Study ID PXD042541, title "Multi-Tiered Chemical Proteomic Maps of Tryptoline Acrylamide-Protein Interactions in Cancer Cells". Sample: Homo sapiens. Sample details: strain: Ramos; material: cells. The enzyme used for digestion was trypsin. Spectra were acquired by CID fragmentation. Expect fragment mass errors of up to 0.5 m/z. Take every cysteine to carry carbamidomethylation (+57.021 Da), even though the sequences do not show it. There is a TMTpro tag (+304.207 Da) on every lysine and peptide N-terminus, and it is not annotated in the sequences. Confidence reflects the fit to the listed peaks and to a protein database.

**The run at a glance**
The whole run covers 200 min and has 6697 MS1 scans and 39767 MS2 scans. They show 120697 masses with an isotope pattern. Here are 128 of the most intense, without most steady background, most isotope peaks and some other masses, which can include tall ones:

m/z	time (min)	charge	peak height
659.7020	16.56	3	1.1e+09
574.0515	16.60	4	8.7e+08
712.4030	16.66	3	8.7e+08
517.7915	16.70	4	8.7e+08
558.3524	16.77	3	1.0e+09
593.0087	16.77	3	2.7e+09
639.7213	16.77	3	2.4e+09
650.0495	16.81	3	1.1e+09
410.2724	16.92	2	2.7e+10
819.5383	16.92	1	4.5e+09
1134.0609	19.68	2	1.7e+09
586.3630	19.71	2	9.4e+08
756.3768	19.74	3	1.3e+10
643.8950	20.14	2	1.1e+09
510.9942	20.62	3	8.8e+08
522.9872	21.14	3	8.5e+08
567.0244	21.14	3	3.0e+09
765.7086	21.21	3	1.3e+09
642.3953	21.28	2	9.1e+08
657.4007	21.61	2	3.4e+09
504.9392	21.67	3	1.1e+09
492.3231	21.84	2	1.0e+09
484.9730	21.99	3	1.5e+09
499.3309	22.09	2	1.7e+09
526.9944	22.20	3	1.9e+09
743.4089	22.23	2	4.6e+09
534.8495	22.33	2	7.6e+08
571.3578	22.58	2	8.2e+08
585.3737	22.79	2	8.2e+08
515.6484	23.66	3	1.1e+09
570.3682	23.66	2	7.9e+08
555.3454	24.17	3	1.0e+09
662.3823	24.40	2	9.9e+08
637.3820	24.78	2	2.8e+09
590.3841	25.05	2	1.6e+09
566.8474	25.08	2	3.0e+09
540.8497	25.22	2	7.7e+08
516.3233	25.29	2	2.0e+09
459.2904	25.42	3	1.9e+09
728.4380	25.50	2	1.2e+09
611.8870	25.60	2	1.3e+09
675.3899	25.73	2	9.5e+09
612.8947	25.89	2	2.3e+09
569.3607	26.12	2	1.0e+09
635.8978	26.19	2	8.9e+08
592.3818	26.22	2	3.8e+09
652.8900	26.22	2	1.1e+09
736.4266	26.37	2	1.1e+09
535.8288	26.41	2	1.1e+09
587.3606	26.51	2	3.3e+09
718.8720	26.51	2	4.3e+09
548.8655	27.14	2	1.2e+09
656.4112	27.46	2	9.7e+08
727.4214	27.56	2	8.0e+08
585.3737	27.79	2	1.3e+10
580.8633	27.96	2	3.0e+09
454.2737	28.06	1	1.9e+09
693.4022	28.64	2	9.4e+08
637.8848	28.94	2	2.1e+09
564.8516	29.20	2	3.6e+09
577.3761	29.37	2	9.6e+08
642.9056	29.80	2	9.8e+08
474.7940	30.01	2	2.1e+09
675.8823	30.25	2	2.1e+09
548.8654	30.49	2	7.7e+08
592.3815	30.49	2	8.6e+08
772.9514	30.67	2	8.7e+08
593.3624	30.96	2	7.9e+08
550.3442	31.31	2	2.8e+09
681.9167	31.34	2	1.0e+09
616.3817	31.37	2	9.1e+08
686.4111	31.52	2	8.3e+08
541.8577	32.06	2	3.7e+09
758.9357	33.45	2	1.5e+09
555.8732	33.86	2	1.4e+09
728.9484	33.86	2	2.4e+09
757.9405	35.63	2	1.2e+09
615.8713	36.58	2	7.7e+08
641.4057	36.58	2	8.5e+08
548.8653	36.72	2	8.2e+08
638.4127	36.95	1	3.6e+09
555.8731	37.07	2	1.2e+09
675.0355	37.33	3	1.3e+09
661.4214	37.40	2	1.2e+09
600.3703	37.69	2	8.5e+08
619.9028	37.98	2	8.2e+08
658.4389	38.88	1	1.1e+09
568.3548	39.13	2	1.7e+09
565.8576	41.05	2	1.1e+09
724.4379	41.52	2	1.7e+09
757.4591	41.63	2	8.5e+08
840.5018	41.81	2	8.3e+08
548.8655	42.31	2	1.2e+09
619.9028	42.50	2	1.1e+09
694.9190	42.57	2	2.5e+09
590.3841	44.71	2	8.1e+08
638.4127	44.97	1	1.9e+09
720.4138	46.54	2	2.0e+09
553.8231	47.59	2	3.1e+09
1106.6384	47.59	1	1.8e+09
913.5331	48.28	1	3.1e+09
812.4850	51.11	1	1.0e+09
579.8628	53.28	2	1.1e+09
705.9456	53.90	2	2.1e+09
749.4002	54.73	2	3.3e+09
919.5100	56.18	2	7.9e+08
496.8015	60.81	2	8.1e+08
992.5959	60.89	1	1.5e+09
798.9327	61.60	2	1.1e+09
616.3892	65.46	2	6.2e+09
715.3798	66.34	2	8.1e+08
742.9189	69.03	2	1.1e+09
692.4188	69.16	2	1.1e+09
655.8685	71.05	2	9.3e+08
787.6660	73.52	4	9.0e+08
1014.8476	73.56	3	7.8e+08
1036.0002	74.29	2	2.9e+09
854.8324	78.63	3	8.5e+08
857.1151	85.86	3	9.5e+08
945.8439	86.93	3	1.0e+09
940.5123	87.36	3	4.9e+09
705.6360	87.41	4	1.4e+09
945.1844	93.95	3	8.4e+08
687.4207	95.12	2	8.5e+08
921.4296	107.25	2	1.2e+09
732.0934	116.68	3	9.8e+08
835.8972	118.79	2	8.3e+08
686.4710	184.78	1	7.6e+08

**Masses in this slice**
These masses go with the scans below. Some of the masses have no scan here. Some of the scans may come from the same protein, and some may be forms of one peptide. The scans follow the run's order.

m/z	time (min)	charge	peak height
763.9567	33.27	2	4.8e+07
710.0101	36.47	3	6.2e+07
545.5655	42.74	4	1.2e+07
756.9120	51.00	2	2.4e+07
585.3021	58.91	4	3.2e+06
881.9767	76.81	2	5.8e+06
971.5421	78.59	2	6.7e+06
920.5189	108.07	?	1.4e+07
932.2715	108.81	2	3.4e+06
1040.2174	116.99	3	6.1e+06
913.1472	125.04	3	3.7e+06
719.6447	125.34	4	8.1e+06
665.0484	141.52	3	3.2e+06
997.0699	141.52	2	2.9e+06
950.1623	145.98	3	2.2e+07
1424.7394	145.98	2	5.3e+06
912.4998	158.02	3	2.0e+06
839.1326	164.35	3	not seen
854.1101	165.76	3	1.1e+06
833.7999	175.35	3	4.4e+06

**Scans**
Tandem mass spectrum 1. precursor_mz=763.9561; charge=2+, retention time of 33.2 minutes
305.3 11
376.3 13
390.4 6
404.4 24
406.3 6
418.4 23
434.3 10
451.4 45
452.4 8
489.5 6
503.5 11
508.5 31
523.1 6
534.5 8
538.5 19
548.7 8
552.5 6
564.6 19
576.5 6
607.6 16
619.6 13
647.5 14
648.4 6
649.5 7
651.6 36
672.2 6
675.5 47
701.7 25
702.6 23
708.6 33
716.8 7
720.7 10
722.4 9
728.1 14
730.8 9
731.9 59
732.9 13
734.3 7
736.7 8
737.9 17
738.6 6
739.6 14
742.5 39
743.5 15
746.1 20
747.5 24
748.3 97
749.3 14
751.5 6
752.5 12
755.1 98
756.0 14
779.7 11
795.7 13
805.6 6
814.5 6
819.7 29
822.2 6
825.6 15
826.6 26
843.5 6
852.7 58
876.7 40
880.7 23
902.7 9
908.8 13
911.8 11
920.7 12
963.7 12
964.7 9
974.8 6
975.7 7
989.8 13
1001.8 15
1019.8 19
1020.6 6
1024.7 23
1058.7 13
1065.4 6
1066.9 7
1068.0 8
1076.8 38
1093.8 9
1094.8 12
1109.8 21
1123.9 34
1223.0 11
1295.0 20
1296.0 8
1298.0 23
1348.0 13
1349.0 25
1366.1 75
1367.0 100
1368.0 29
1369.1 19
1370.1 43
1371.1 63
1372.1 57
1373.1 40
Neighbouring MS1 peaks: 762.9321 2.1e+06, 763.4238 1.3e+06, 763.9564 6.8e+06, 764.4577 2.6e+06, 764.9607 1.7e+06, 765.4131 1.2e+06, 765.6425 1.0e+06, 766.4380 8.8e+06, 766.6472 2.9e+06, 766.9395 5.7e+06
Shortlist:
* VVGDGGSISK [0.99]
Protein: Tubulin epsilon chain (TUBE1, Q9UJT0)
Peak annotations:
404.4 → b(1)
451.4 → y(1)
452.4 → y(1) 13C
503.5 → b(2)
538.5 → y(2)
647.5 → a(4)
651.6 → y(3)
675.5 → b(4)
738.6 → y(4)
755.1 → p-H2O(2+)
795.7 → y(5)
852.7 → y(6)
876.7 → b(7)
989.8 → b(8)
1024.7 → y(8)
1058.7 → b(9)-H2O
1076.8 → b(9)
1123.9 → y(9)

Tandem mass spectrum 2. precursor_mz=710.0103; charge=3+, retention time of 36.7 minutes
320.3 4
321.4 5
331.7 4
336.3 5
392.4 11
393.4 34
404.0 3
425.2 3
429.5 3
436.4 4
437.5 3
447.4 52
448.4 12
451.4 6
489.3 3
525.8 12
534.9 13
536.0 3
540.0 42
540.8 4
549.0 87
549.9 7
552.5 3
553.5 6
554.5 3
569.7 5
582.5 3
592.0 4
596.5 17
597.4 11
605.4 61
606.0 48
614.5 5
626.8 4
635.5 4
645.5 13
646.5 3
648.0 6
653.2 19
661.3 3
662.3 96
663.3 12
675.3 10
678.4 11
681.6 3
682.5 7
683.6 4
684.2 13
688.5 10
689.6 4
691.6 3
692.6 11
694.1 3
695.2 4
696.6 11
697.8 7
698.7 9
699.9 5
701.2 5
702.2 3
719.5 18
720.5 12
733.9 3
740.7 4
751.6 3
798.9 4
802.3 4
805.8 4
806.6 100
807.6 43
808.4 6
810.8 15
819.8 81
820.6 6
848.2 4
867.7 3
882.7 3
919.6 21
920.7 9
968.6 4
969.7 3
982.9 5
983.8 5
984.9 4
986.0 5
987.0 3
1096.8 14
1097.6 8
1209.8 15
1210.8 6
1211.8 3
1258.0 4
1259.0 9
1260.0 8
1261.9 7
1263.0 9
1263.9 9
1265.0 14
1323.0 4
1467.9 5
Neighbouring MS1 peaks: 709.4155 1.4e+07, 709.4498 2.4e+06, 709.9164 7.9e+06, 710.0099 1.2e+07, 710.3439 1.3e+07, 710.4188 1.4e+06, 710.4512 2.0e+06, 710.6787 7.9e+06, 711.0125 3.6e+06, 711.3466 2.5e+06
Shortlist: not identified

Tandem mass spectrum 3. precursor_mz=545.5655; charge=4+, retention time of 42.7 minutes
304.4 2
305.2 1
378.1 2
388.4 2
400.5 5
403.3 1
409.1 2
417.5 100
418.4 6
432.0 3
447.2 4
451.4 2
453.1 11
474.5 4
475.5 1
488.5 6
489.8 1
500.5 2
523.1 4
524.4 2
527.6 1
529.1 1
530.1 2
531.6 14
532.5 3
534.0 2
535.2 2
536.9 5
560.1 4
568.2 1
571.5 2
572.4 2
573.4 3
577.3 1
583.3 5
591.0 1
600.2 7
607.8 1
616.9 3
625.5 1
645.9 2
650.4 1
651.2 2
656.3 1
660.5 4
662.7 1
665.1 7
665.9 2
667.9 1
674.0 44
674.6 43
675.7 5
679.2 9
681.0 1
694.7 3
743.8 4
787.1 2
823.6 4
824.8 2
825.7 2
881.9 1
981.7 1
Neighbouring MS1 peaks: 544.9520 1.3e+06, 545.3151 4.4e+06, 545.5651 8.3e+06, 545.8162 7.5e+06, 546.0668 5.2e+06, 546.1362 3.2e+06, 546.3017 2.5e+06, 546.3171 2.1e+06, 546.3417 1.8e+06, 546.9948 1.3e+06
Shortlist:
* ILYEGTHLDPERK [0.99]
Protein: Cytochrome c oxidase assembly protein COX20, mitochondrial (COX20, Q5RI15)
Peak annotations:
304.4 → y(2)(2+)
417.5 → y(4)(2+)
451.4 → y(1)
453.1 → y(9)(3+)
531.6 → b(2) or y(6)(2+)
560.1 → b(7)(2+)
600.2 → y(7)(2+)
674.0 → b(9)(2+)
679.2 → y(9)(2+)
694.7 → b(3)
823.6 → b(4)
824.8 → b(4) 13C

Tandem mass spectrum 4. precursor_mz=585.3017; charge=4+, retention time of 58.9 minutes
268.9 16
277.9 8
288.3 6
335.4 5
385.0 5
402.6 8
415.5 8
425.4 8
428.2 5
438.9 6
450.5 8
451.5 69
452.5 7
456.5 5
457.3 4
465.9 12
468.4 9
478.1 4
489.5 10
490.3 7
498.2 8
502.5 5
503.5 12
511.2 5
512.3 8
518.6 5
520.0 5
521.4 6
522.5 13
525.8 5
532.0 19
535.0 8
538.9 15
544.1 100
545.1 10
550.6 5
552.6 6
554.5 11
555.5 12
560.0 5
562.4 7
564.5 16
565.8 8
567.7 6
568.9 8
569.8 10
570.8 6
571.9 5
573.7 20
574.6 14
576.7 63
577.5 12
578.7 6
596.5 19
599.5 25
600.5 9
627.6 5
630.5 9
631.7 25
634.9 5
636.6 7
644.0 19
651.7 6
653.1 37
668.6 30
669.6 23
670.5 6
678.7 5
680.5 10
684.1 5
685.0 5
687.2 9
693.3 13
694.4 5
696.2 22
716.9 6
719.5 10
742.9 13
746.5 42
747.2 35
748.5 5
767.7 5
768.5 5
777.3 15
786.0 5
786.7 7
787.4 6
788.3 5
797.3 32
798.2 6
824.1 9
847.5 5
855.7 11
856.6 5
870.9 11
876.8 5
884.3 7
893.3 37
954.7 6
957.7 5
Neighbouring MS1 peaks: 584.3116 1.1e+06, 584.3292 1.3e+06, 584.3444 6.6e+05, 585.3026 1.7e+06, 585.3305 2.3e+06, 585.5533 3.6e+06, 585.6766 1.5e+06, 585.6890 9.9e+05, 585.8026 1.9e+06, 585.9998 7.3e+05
Shortlist:
* YMFTTEGHIVSVDEHLR [0.99]
Protein: ER degradation-enhancing alpha-mannosidase-like protein 1 (EDEM1, Q92611)
Peak annotations:
288.3 → y(2)
425.4 → y(3)
468.4 → b(1)
532.0 → y(14)(3+)
554.5 → y(4)
599.5 → b(2)
600.5 → b(2) 13C
631.7 → y(11)(2+)
693.3 → b(9)(2+)
696.2 → y(12)(2+)
742.9 → b(10)(2+)
746.5 → b(3) or y(13)(2+)
768.5 → y(6)
797.3 → y(14)(2+)
847.5 → b(4)
855.7 → y(7)
856.6 → y(7) 13C
870.9 → y(15)(2+)
893.3 → b(13)(2+)
954.7 → y(8)

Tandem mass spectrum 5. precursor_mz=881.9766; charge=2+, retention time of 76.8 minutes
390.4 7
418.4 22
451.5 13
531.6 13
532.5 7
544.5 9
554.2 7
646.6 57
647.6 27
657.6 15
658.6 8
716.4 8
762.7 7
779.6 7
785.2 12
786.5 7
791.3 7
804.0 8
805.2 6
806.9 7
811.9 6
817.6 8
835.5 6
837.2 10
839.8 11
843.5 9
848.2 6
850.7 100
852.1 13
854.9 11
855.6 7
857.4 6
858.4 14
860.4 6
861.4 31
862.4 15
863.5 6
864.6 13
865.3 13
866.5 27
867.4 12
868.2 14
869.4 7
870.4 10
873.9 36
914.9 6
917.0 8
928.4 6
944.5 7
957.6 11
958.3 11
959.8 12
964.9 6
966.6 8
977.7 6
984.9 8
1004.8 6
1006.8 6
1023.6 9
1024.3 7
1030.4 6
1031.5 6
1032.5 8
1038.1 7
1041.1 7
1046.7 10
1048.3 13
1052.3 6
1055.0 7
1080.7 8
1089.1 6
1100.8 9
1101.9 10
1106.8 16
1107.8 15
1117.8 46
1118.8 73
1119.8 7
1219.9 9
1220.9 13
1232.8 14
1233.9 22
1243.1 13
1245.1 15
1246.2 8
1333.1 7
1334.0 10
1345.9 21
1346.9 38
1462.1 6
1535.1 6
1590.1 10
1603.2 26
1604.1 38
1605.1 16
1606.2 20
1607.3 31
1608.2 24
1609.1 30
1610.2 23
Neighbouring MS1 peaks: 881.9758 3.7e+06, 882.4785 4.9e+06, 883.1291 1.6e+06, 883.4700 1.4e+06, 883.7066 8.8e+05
Shortlist:
* LLDCGNELLQQR [0.99]
Protein: RecQ-like DNA helicase BLM (BLM, P54132)
Peak annotations:
390.4 → a(1)
418.4 → b(1)
531.6 → b(2)
544.5 → y(4)
646.6 → b(3)
647.6 → b(3) 13C
657.6 → y(5)
658.6 → y(5) 13C
786.5 → y(6)
957.6 → y(8)
977.7 → b(6)
1106.8 → b(7)
1117.8 → y(9)
1219.9 → b(8)
1232.8 → y(10)
1345.9 → y(11)

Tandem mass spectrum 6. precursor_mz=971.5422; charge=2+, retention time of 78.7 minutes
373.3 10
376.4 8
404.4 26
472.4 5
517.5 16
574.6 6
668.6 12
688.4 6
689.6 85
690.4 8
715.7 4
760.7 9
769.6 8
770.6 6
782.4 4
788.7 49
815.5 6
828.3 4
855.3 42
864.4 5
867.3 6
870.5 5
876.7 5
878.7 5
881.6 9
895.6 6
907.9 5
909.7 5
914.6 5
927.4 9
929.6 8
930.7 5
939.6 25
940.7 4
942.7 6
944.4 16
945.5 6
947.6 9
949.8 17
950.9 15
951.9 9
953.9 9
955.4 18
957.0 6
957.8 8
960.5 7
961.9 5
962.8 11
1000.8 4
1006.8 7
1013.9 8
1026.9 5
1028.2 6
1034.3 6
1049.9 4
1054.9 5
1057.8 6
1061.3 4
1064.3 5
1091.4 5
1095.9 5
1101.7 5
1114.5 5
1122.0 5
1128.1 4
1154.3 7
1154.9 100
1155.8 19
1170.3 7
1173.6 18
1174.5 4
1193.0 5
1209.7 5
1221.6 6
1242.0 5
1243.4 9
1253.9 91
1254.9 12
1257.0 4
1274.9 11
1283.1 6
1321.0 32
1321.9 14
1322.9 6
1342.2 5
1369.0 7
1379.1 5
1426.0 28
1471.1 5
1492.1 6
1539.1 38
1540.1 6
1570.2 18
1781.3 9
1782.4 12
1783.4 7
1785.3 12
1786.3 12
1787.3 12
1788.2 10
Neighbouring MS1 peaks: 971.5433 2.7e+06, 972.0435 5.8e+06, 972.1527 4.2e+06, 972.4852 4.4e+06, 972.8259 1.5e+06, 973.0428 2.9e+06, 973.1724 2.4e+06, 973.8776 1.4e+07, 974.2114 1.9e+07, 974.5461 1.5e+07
Shortlist:
* VLGDVPGACTPVVPTR [0.99]
Protein: Zinc finger HIT domain-containing protein 2 (ZNHIT2, Q9UHR6)
Peak annotations:
373.3 → y(3)
376.4 → a(1)
404.4 → b(1)
472.4 → y(4)
517.5 → b(2)
574.6 → b(3)
668.6 → y(6)
689.6 → b(4)
690.4 → b(4) 13C
760.7 → a(5)
769.6 → y(7)
788.7 → b(5)
914.6 → a(7)
929.6 → y(8)
930.7 → y(8) 13C
942.7 → b(7)
962.8 → p-H2O(2+)
1000.8 → y(9)
1013.9 → b(8)
1057.8 → y(10)
1154.9 → y(11)
1173.6 → b(9)
1174.5 → b(9) 13C
1253.9 → y(12)
1254.9 → y(12) 13C
1274.9 → b(10)
1369.0 → y(13)
1426.0 → y(14)
1471.1 → b(12)
1539.1 → y(15)
1540.1 → y(15) 13C
1570.2 → b(13)

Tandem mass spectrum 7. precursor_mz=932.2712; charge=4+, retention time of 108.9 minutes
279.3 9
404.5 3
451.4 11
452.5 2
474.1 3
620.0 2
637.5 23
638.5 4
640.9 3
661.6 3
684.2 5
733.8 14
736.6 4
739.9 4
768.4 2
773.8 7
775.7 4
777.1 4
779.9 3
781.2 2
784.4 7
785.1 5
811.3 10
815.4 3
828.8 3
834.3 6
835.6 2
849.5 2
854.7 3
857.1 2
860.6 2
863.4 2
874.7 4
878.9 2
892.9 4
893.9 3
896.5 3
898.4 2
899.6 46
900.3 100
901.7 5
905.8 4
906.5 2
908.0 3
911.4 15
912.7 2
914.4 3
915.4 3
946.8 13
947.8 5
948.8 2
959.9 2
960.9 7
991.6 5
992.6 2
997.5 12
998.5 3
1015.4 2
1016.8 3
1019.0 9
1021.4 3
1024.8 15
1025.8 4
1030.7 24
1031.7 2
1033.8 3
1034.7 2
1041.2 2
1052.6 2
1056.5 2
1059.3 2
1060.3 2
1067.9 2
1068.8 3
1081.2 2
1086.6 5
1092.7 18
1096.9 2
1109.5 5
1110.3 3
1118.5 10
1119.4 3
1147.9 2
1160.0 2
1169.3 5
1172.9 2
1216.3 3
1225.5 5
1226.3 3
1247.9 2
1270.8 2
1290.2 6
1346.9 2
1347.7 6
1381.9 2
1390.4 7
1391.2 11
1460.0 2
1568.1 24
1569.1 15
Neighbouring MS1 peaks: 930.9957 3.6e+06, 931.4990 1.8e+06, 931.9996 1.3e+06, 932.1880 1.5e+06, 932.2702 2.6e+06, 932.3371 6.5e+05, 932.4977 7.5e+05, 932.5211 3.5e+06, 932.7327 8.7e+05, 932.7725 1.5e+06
Shortlist:
* KADVSEQVSN[Deamidated]GPVESVTLENSPLVWK [0.80]
* KADVSEQ[Deamidated]VSNGPVESVTLENSPLVWK [0.05]
Protein: Striatin-4 (STRN4, Q9NRL3)
Peak annotations for the first candidate:
451.4 → y(1)
452.5 → y(1) 13C
637.5 → y(2)
638.5 → y(2) 13C
733.8 → b(8)(2+)
736.6 → y(3)
849.5 → y(4)
911.4 → b(12)(2+)
946.8 → y(5)
947.8 → y(5) 13C
1033.8 → y(6)
1034.7 → y(6) 13C
1092.7 → b(5)-NH3
1118.5 → b(16)(2+)
1147.9 → y(7)
1169.3 → b(17)(2+)
1391.2 → b(21)(2+)
1460.0 → y(24)(2+)

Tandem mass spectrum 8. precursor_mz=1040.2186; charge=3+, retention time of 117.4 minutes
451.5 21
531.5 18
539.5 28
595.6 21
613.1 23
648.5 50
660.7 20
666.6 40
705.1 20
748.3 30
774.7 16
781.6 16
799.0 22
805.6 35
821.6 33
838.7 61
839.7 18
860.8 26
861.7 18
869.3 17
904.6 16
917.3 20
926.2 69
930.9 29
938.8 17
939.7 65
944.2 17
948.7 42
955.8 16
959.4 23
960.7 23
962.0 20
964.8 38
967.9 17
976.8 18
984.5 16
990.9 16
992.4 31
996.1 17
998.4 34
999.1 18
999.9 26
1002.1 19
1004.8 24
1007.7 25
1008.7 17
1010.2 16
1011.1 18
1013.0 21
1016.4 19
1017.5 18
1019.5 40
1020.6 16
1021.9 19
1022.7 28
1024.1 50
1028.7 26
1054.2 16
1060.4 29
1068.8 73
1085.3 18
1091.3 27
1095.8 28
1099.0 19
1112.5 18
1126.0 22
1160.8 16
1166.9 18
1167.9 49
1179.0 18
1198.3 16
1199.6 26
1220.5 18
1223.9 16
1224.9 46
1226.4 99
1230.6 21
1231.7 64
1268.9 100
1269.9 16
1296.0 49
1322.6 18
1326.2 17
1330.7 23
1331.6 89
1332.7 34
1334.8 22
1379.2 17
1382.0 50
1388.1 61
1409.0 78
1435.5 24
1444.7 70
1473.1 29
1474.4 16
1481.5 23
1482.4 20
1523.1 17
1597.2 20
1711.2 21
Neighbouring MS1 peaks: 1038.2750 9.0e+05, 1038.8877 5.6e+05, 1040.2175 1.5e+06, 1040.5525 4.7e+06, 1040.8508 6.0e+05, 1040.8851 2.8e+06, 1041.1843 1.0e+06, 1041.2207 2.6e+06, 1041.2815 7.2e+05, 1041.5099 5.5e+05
Shortlist:
* LLENSSFEAINSQLTVETGDAHIIGR [0.99]
Protein: Repressor of RNA polymerase III transcription MAF1 homolog (MAF1, Q9H063)
Peak annotations:
595.6 → y(5)
660.7 → b(3)
666.6 → y(6)
774.7 → b(4)
781.6 → y(7)
838.7 → y(8)
839.7 → y(8) 13C
860.8 → b(13)-H2O(2+)
917.3 → b(14)-H2O(2+)
926.2 → b(14)(2+)
939.7 → y(9)
967.9 → b(15)-H2O(2+)
976.8 → b(15)(2+)
1013.0 → y(19)(2+)
1068.8 → y(10)
1095.8 → b(7)
1167.9 → y(11)
1224.9 → b(8)
1268.9 → y(12)
1269.9 → y(12) 13C
1296.0 → b(9)
1331.6 → b(22)(2+)
1379.2 → b(23)-H2O(2+)
1382.0 → y(13)
1388.1 → b(23)(2+)
1409.0 → b(10)
1435.5 → b(24)-H2O(2+)
1444.7 → b(24)(2+)
1473.1 → b(25)(2+)
1523.1 → b(11)
1711.2 → y(16)

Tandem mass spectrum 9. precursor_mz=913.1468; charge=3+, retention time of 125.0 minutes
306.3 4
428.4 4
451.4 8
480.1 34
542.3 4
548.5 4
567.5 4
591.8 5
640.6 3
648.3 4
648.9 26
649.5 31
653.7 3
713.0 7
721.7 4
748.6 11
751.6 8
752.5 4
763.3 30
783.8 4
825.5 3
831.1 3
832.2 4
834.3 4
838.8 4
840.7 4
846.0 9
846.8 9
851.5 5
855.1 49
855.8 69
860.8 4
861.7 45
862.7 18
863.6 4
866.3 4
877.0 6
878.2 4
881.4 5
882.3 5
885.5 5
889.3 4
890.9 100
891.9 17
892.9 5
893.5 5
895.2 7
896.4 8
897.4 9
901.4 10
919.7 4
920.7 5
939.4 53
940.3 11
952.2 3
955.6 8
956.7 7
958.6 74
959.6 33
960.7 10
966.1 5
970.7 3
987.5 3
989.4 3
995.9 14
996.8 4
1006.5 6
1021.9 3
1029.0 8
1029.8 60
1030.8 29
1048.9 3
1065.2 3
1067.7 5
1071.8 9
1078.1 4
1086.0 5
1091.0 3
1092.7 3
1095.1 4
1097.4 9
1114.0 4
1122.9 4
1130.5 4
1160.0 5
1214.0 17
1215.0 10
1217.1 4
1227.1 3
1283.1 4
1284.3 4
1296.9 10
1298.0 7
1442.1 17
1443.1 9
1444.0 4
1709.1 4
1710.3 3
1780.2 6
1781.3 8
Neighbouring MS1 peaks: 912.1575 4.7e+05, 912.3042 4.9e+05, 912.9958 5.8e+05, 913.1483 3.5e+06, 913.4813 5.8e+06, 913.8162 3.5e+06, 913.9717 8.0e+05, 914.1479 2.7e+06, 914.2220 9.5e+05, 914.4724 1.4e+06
Shortlist:
* AGSVELPAPSPMPQLPPDTLEMR [0.99]
Protein: Ribonuclease P protein subunit p25-like protein (RPP25L, Q8N5L8)
Peak annotations:
306.3 → y(2)
480.1 → y(8)(2+) or b(7)(2+)
548.5 → y(4)
648.9 → y(11)(2+)
649.5 → y(5)
721.7 → b(12)(2+)
748.6 → b(5)
763.3 → y(13)(2+)
834.3 → b(14)(2+)
855.1 → y(15)(2+)
861.7 → b(6) or y(7)
890.9 → b(15)(2+) or y(16)(2+)
939.4 → y(17)(2+) or b(16)(2+)
958.6 → y(8)
959.6 → y(8) 13C
995.9 → y(18)(2+)
1029.8 → b(8)
1030.8 → b(8) 13C
1071.8 → y(9)
1214.0 → b(10)
1215.0 → b(10) 13C
1296.9 → y(11)
1298.0 → y(11) 13C
1442.1 → b(12)
1443.1 → b(12) 13C
1709.1 → y(15)
1710.3 → y(15) 13C
1780.2 → b(15)
1781.3 → b(15) 13C

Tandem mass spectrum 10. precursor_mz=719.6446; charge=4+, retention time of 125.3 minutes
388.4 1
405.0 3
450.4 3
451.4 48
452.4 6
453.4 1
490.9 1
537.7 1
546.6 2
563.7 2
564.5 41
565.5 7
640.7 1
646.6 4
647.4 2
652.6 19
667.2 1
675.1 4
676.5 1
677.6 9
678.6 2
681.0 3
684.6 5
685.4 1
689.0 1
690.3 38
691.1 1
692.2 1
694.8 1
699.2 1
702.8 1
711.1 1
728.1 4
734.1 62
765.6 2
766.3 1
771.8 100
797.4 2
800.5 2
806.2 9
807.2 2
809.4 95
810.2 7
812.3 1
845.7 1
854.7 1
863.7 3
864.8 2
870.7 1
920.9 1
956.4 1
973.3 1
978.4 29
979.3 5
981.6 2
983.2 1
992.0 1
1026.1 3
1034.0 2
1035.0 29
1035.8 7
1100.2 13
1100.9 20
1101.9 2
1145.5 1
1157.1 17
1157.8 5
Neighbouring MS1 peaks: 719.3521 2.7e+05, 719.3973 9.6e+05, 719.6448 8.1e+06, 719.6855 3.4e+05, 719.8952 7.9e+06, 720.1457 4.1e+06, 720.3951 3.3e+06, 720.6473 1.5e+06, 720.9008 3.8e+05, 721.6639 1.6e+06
Shortlist: not identified

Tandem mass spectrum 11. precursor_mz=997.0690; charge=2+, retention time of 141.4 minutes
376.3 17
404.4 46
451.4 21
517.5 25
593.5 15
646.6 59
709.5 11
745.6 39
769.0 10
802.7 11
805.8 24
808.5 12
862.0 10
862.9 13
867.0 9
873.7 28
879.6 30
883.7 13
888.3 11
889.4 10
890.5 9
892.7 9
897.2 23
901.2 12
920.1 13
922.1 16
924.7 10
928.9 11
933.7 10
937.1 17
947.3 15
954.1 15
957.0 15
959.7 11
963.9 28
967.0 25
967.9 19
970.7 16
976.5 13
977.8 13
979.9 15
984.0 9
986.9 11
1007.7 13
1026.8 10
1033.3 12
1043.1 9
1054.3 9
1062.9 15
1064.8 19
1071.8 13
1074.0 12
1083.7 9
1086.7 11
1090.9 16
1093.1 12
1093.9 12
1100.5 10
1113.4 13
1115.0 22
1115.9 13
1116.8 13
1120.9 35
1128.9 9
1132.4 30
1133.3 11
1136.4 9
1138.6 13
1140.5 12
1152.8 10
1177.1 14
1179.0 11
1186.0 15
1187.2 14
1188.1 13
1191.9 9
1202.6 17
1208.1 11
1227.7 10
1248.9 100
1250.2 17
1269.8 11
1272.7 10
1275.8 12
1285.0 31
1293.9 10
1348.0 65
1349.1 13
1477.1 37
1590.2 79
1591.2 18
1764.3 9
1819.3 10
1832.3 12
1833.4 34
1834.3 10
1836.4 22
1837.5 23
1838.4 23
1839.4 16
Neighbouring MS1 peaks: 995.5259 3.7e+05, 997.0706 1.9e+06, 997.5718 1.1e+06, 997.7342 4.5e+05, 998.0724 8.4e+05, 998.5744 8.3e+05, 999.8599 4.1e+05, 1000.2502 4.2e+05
Shortlist:
* VLEVGALQAVYELER [0.99]
Protein: DNA-directed RNA polymerase I subunit RPA1 (POLR1A, O95602)
Peak annotations:
404.4 → b(1)
517.5 → b(2)
646.6 → b(3)
709.5 → y(5)
745.6 → b(4)
802.7 → b(5)
808.5 → y(6)
873.7 → b(6)
879.6 → y(7)
986.9 → b(7)
1007.7 → y(8)
1115.0 → b(8)
1115.9 → b(8) 13C
1120.9 → y(9)
1186.0 → b(9)
1191.9 → y(10)
1248.9 → y(11)
1285.0 → b(10)
1348.0 → y(12)
1349.1 → y(12) 13C
1477.1 → y(13)
1590.2 → y(14)
1591.2 → y(14) 13C
1819.3 → b(14)

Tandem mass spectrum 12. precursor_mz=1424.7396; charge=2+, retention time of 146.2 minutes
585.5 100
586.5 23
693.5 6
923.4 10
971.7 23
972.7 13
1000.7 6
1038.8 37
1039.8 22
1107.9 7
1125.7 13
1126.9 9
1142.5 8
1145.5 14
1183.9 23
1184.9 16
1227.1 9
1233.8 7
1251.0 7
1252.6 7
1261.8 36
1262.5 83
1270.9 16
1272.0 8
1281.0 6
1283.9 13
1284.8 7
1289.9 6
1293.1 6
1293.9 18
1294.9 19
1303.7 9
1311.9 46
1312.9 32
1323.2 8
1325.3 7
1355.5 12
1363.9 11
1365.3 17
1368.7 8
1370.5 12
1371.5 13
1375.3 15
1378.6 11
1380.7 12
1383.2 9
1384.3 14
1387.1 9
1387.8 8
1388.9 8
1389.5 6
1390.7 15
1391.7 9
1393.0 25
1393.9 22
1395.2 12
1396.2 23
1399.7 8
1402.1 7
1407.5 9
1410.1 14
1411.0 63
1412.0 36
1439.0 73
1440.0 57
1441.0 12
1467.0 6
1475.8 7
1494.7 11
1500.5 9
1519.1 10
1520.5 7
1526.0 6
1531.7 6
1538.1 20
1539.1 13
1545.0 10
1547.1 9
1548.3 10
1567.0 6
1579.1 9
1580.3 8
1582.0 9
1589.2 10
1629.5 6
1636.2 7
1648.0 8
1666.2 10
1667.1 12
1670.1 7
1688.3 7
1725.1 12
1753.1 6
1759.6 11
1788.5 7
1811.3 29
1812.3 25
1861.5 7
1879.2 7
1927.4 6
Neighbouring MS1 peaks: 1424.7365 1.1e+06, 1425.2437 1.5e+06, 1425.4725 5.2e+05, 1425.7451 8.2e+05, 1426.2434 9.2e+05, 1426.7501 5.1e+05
Shortlist:
* FLQTEDSWVPASPDTGLDPLTVR [0.99]
Protein: Ribonuclease P protein subunit p25-like protein (RPP25L, Q8N5L8)
Peak annotations:
585.5 → y(5)
586.5 → y(5) 13C
693.5 → b(3)
971.7 → y(9)
972.7 → y(9) 13C
1038.8 → b(6)
1039.8 → b(6) 13C
1107.9 → b(7)-H2O
1125.7 → b(7)
1126.9 → b(7) 13C
1183.9 → y(11)
1184.9 → y(11) 13C
1270.9 → y(12)
1272.0 → y(12) 13C
1283.9 → a(8)
1293.9 → b(8)-H2O
1294.9 → b(8)-NH3
1311.9 → b(8)
1312.9 → b(8) 13C
1393.0 → b(9)-H2O
1411.0 → b(9)
1412.0 → b(9) 13C
1439.0 → y(14)
1440.0 → y(14) 13C
1538.1 → y(15)
1539.1 → y(15) 13C
1579.1 → b(11)
1580.3 → b(11) 13C
1648.0 → b(12)-H2O
1811.3 → y(17)
1812.3 → y(17) 13C

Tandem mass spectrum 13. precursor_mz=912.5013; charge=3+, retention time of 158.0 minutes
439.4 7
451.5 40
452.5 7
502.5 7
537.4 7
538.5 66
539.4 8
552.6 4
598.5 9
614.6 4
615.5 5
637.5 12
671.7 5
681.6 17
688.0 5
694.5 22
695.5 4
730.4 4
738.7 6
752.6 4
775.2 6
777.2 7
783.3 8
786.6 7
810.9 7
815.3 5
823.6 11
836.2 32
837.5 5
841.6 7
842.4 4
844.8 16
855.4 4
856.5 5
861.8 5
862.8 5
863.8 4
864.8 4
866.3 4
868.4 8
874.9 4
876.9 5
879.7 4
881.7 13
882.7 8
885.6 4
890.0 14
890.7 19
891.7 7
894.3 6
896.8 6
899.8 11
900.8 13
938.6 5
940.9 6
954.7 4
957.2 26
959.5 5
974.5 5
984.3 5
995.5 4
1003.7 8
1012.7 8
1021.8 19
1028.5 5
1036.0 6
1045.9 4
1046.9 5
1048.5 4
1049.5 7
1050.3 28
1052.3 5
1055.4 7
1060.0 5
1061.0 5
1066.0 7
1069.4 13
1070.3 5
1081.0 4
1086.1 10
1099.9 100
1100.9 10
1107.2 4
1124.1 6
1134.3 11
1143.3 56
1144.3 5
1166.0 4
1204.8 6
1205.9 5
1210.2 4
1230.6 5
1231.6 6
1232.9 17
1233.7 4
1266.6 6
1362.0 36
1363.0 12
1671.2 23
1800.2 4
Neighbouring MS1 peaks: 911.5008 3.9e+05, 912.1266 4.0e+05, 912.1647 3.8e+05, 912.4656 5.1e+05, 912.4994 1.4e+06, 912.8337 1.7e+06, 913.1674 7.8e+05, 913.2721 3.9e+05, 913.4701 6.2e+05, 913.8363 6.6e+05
Shortlist:
* FFQEFTQEPLVEIEGVSK [0.99]
Protein: Zinc finger protein 131 (ZNF131, P52739)
Peak annotations:
451.5 → y(1)
538.5 → y(2)
539.4 → y(2) 13C
637.5 → y(3)
681.6 → b(8)(2+)
688.0 → y(10)(2+)
694.5 → y(4)
695.5 → y(4) 13C
752.6 → y(11)(2+)
786.6 → b(10)(2+)
823.6 → y(5)
836.2 → b(11)(2+)
856.5 → b(4)
900.8 → b(12)(2+)
957.2 → b(13)(2+)
1003.7 → b(5)
1021.8 → b(14)(2+)
1050.3 → b(15)(2+)
1069.4 → y(16)(2+)
1099.9 → b(16)(2+)
1232.9 → b(7)
1233.7 → b(7) 13C
1362.0 → b(8)
1363.0 → b(8) 13C

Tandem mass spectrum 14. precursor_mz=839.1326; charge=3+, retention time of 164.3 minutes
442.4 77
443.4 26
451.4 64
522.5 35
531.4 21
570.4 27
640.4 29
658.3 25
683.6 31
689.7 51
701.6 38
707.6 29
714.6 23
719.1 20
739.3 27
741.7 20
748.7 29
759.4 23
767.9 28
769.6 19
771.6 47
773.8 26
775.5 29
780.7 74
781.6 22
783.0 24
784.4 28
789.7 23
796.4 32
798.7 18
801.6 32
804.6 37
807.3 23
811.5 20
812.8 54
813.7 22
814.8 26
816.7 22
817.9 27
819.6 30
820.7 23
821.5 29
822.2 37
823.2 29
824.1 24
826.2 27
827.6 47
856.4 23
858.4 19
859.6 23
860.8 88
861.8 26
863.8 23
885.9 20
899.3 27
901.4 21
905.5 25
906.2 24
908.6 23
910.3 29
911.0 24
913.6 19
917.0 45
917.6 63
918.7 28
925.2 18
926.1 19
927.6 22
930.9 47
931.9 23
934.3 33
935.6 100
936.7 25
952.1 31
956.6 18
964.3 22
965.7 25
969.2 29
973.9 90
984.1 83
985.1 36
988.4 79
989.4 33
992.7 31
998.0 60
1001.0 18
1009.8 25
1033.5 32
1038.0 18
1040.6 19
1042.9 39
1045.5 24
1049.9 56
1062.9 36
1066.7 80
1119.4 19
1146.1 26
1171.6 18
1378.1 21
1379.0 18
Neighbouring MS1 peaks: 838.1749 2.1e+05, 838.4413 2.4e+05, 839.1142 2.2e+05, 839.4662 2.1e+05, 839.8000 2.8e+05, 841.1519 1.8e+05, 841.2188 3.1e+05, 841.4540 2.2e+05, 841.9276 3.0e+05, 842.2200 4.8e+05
Shortlist:
* AVLIDM[Oxidation]EEGVVNEILQGPLR [0.90]
Protein: Tubulin epsilon chain (TUBE1, Q9UJT0)
Peak annotations:
442.4 → y(4)
443.4 → y(4) 13C
570.4 → y(5) or b(3)-H2O
683.6 → y(6)
689.7 → b(10)(2+)
701.6 → b(4)
796.4 → y(7)
816.7 → b(5)
860.8 → b(13)(2+)
917.0 → b(14)(2+)
973.9 → b(15)(2+)

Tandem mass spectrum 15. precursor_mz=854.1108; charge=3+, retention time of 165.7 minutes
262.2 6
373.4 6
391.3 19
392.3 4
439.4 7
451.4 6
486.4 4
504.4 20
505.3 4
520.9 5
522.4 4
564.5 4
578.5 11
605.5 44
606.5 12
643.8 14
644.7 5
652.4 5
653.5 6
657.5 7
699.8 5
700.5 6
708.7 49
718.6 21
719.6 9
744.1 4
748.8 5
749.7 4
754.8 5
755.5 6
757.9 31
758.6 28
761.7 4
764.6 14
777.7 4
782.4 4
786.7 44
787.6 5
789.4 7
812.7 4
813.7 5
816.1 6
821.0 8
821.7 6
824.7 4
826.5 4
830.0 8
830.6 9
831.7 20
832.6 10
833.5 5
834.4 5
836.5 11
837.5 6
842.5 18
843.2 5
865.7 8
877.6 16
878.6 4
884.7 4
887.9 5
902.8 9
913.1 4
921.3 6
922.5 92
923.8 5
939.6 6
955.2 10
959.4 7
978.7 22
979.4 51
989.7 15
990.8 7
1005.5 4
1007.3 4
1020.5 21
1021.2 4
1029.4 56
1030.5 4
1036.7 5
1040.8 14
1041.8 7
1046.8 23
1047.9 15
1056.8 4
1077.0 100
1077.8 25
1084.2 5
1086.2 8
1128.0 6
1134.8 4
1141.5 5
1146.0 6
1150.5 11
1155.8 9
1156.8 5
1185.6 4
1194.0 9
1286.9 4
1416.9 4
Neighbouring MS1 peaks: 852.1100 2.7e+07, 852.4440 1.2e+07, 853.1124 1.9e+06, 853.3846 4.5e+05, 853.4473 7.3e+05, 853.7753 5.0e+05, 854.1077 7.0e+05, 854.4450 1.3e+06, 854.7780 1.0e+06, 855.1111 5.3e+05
Shortlist:
* SGDTVLYDMEVGSALLTLESR [0.99]
Protein: Striatin-4 (STRN4, Q9NRL3)
Peak annotations:
262.2 → y(2)
391.3 → y(3)
486.4 → y(4)-H2O
504.4 → y(4)
505.3 → y(4) 13C
578.5 → b(8)(2+)
605.5 → y(5)
606.5 → y(5) 13C
700.5 → y(6)-H2O
708.7 → b(10)(2+)
718.6 → y(6)
719.6 → y(6) 13C
757.9 → b(11)(2+)
764.6 → b(5)
786.7 → b(12)(2+)
813.7 → y(7)-H2O
831.7 → y(7)
832.6 → y(7) 13C
842.5 → y(15)(2+)
865.7 → b(14)(2+)
877.6 → b(6)
878.6 → b(6) 13C
884.7 → y(8)-H2O
902.8 → y(8)
978.7 → b(16)(2+)
989.7 → y(9)
990.8 → y(9) 13C
1029.4 → b(17)(2+)
1040.8 → b(7)
1041.8 → b(7) 13C
1046.8 → y(10)
1047.9 → y(10) 13C
1056.8 → y(19)(2+)
1077.0 → b(18)-H2O(2+)
1150.5 → b(19)(2+)
1155.8 → b(8)
1156.8 → b(8) 13C
1194.0 → b(20)(2+)
1286.9 → b(9)

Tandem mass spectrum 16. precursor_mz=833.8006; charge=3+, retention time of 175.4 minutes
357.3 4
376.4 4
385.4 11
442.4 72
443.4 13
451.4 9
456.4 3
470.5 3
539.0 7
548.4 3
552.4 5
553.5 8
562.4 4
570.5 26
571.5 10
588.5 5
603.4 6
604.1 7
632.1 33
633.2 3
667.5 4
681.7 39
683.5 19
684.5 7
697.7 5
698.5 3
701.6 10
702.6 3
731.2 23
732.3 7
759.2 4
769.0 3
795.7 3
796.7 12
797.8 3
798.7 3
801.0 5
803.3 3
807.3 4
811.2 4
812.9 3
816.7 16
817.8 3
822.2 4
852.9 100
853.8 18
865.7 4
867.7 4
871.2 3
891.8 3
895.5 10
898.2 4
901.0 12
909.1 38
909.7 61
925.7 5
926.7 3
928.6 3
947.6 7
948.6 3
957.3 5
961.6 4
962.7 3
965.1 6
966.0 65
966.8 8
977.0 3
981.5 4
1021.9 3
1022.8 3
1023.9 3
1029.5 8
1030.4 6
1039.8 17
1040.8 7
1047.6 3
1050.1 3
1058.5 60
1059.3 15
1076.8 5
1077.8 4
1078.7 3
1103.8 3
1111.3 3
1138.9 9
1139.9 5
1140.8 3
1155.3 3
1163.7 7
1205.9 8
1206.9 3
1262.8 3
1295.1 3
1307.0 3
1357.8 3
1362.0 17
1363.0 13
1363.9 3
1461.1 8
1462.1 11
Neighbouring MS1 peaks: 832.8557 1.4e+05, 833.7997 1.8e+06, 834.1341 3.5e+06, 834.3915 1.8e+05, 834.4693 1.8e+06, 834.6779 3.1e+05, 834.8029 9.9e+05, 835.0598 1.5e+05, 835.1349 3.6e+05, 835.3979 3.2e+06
Relative to scan 14, this peptide measures about 16.00 Da lighter. The peaks in common include scan 14's b(4), b(5), y(4), y(6) and y(7). Shifted by that mass, divided by the ion's charge: that scan's b(10)(2+) to 681.7, b(13)(2+) to 852.9, b(14)(2+) to 909.1, b(15)(2+) to 966.0.
Shortlist:
* AVLIDMEEGVVNEILQGPLR [0.99]
Protein: Tubulin epsilon chain (TUBE1, Q9UJT0)
Peak annotations:
376.4 → b(1)
385.4 → y(3)
442.4 → y(4)
443.4 → y(4) 13C
552.4 → y(5)-H2O
553.5 → y(5)-NH3
570.5 → y(5)
571.5 → y(5) 13C
588.5 → b(3)
632.1 → b(9)(2+)
681.7 → b(10)(2+)
683.5 → y(6)
684.5 → y(6) 13C
701.6 → b(4)
702.6 → b(4) 13C
731.2 → b(11)(2+)
796.7 → y(7)
797.8 → y(7) 13C
816.7 → b(5)
817.8 → b(5) 13C
852.9 → b(13)(2+)
909.1 → b(14)(2+)
925.7 → y(8)
926.7 → y(8) 13C
966.0 → b(15)(2+)
1029.5 → b(16)(2+)
1039.8 → y(9)
1040.8 → y(9) 13C
1058.5 → b(17)(2+)
1076.8 → b(7)
1077.8 → b(7) 13C
1138.9 → y(10)
1139.9 → y(10) 13C
1205.9 → b(8)
1206.9 → b(8) 13C
1262.8 → b(9)
1362.0 → b(10)
1363.0 → b(10) 13C

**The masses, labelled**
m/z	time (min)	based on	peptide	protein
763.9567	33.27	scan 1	VVGDGGSISK	TUBE1
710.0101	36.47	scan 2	unlabelled	-
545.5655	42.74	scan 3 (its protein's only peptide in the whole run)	ILYEGTHLDPERK	COX20 (rests on one peptide)
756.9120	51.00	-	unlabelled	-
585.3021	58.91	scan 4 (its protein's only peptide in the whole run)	YMFTTEGHIVSVDEHLR	EDEM1 (rests on one peptide)
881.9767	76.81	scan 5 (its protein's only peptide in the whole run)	LLDCGNELLQQR	BLM (rests on one peptide)
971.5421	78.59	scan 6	VLGDVPGACTPVVPTR	ZNHIT2
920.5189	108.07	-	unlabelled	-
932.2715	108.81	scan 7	KADVSEQVSN[Deamidated]GPVESVTLENSPLVWK (uncertain)	STRN4
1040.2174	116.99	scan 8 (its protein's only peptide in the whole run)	LLENSSFEAINSQLTVETGDAHIIGR	MAF1 (rests on one peptide)
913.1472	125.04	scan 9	AGSVELPAPSPMPQLPPDTLEMR	RPP25L
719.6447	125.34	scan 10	unlabelled	-
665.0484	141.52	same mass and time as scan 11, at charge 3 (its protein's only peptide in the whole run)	VLEVGALQAVYELER	POLR1A (rests on one peptide)
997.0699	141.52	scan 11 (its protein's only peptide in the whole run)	VLEVGALQAVYELER	POLR1A (rests on one peptide)
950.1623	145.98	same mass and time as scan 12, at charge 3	FLQTEDSWVPASPDTGLDPLTVR	RPP25L
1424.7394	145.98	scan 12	FLQTEDSWVPASPDTGLDPLTVR	RPP25L
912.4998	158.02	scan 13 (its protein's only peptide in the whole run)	FFQEFTQEPLVEIEGVSK	ZNF131 (rests on one peptide)
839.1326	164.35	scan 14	AVLIDM[Oxidation]EEGVVNEILQGPLR	TUBE1
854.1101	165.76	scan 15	SGDTVLYDMEVGSALLTLESR	STRN4
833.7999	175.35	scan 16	AVLIDMEEGVVNEILQGPLR	TUBE1

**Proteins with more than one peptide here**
- Scans 1, 14 and 16: 2 peptides of Tubulin epsilon chain (TUBE1, Q9UJT0). These scans cover residues 52-61 and 71-90 of its 475 residues.
- Scans 7 and 15: 2 peptides of Striatin-4 (STRN4, Q9NRL3). These scans cover residues 147-172 and 612-632 of its 753 residues.
- Scans 9 and 12: 2 peptides of Ribonuclease P protein subunit p25-like protein (RPP25L, Q8N5L8). These scans cover residues 7-29 and 89-111 of its 163 residues.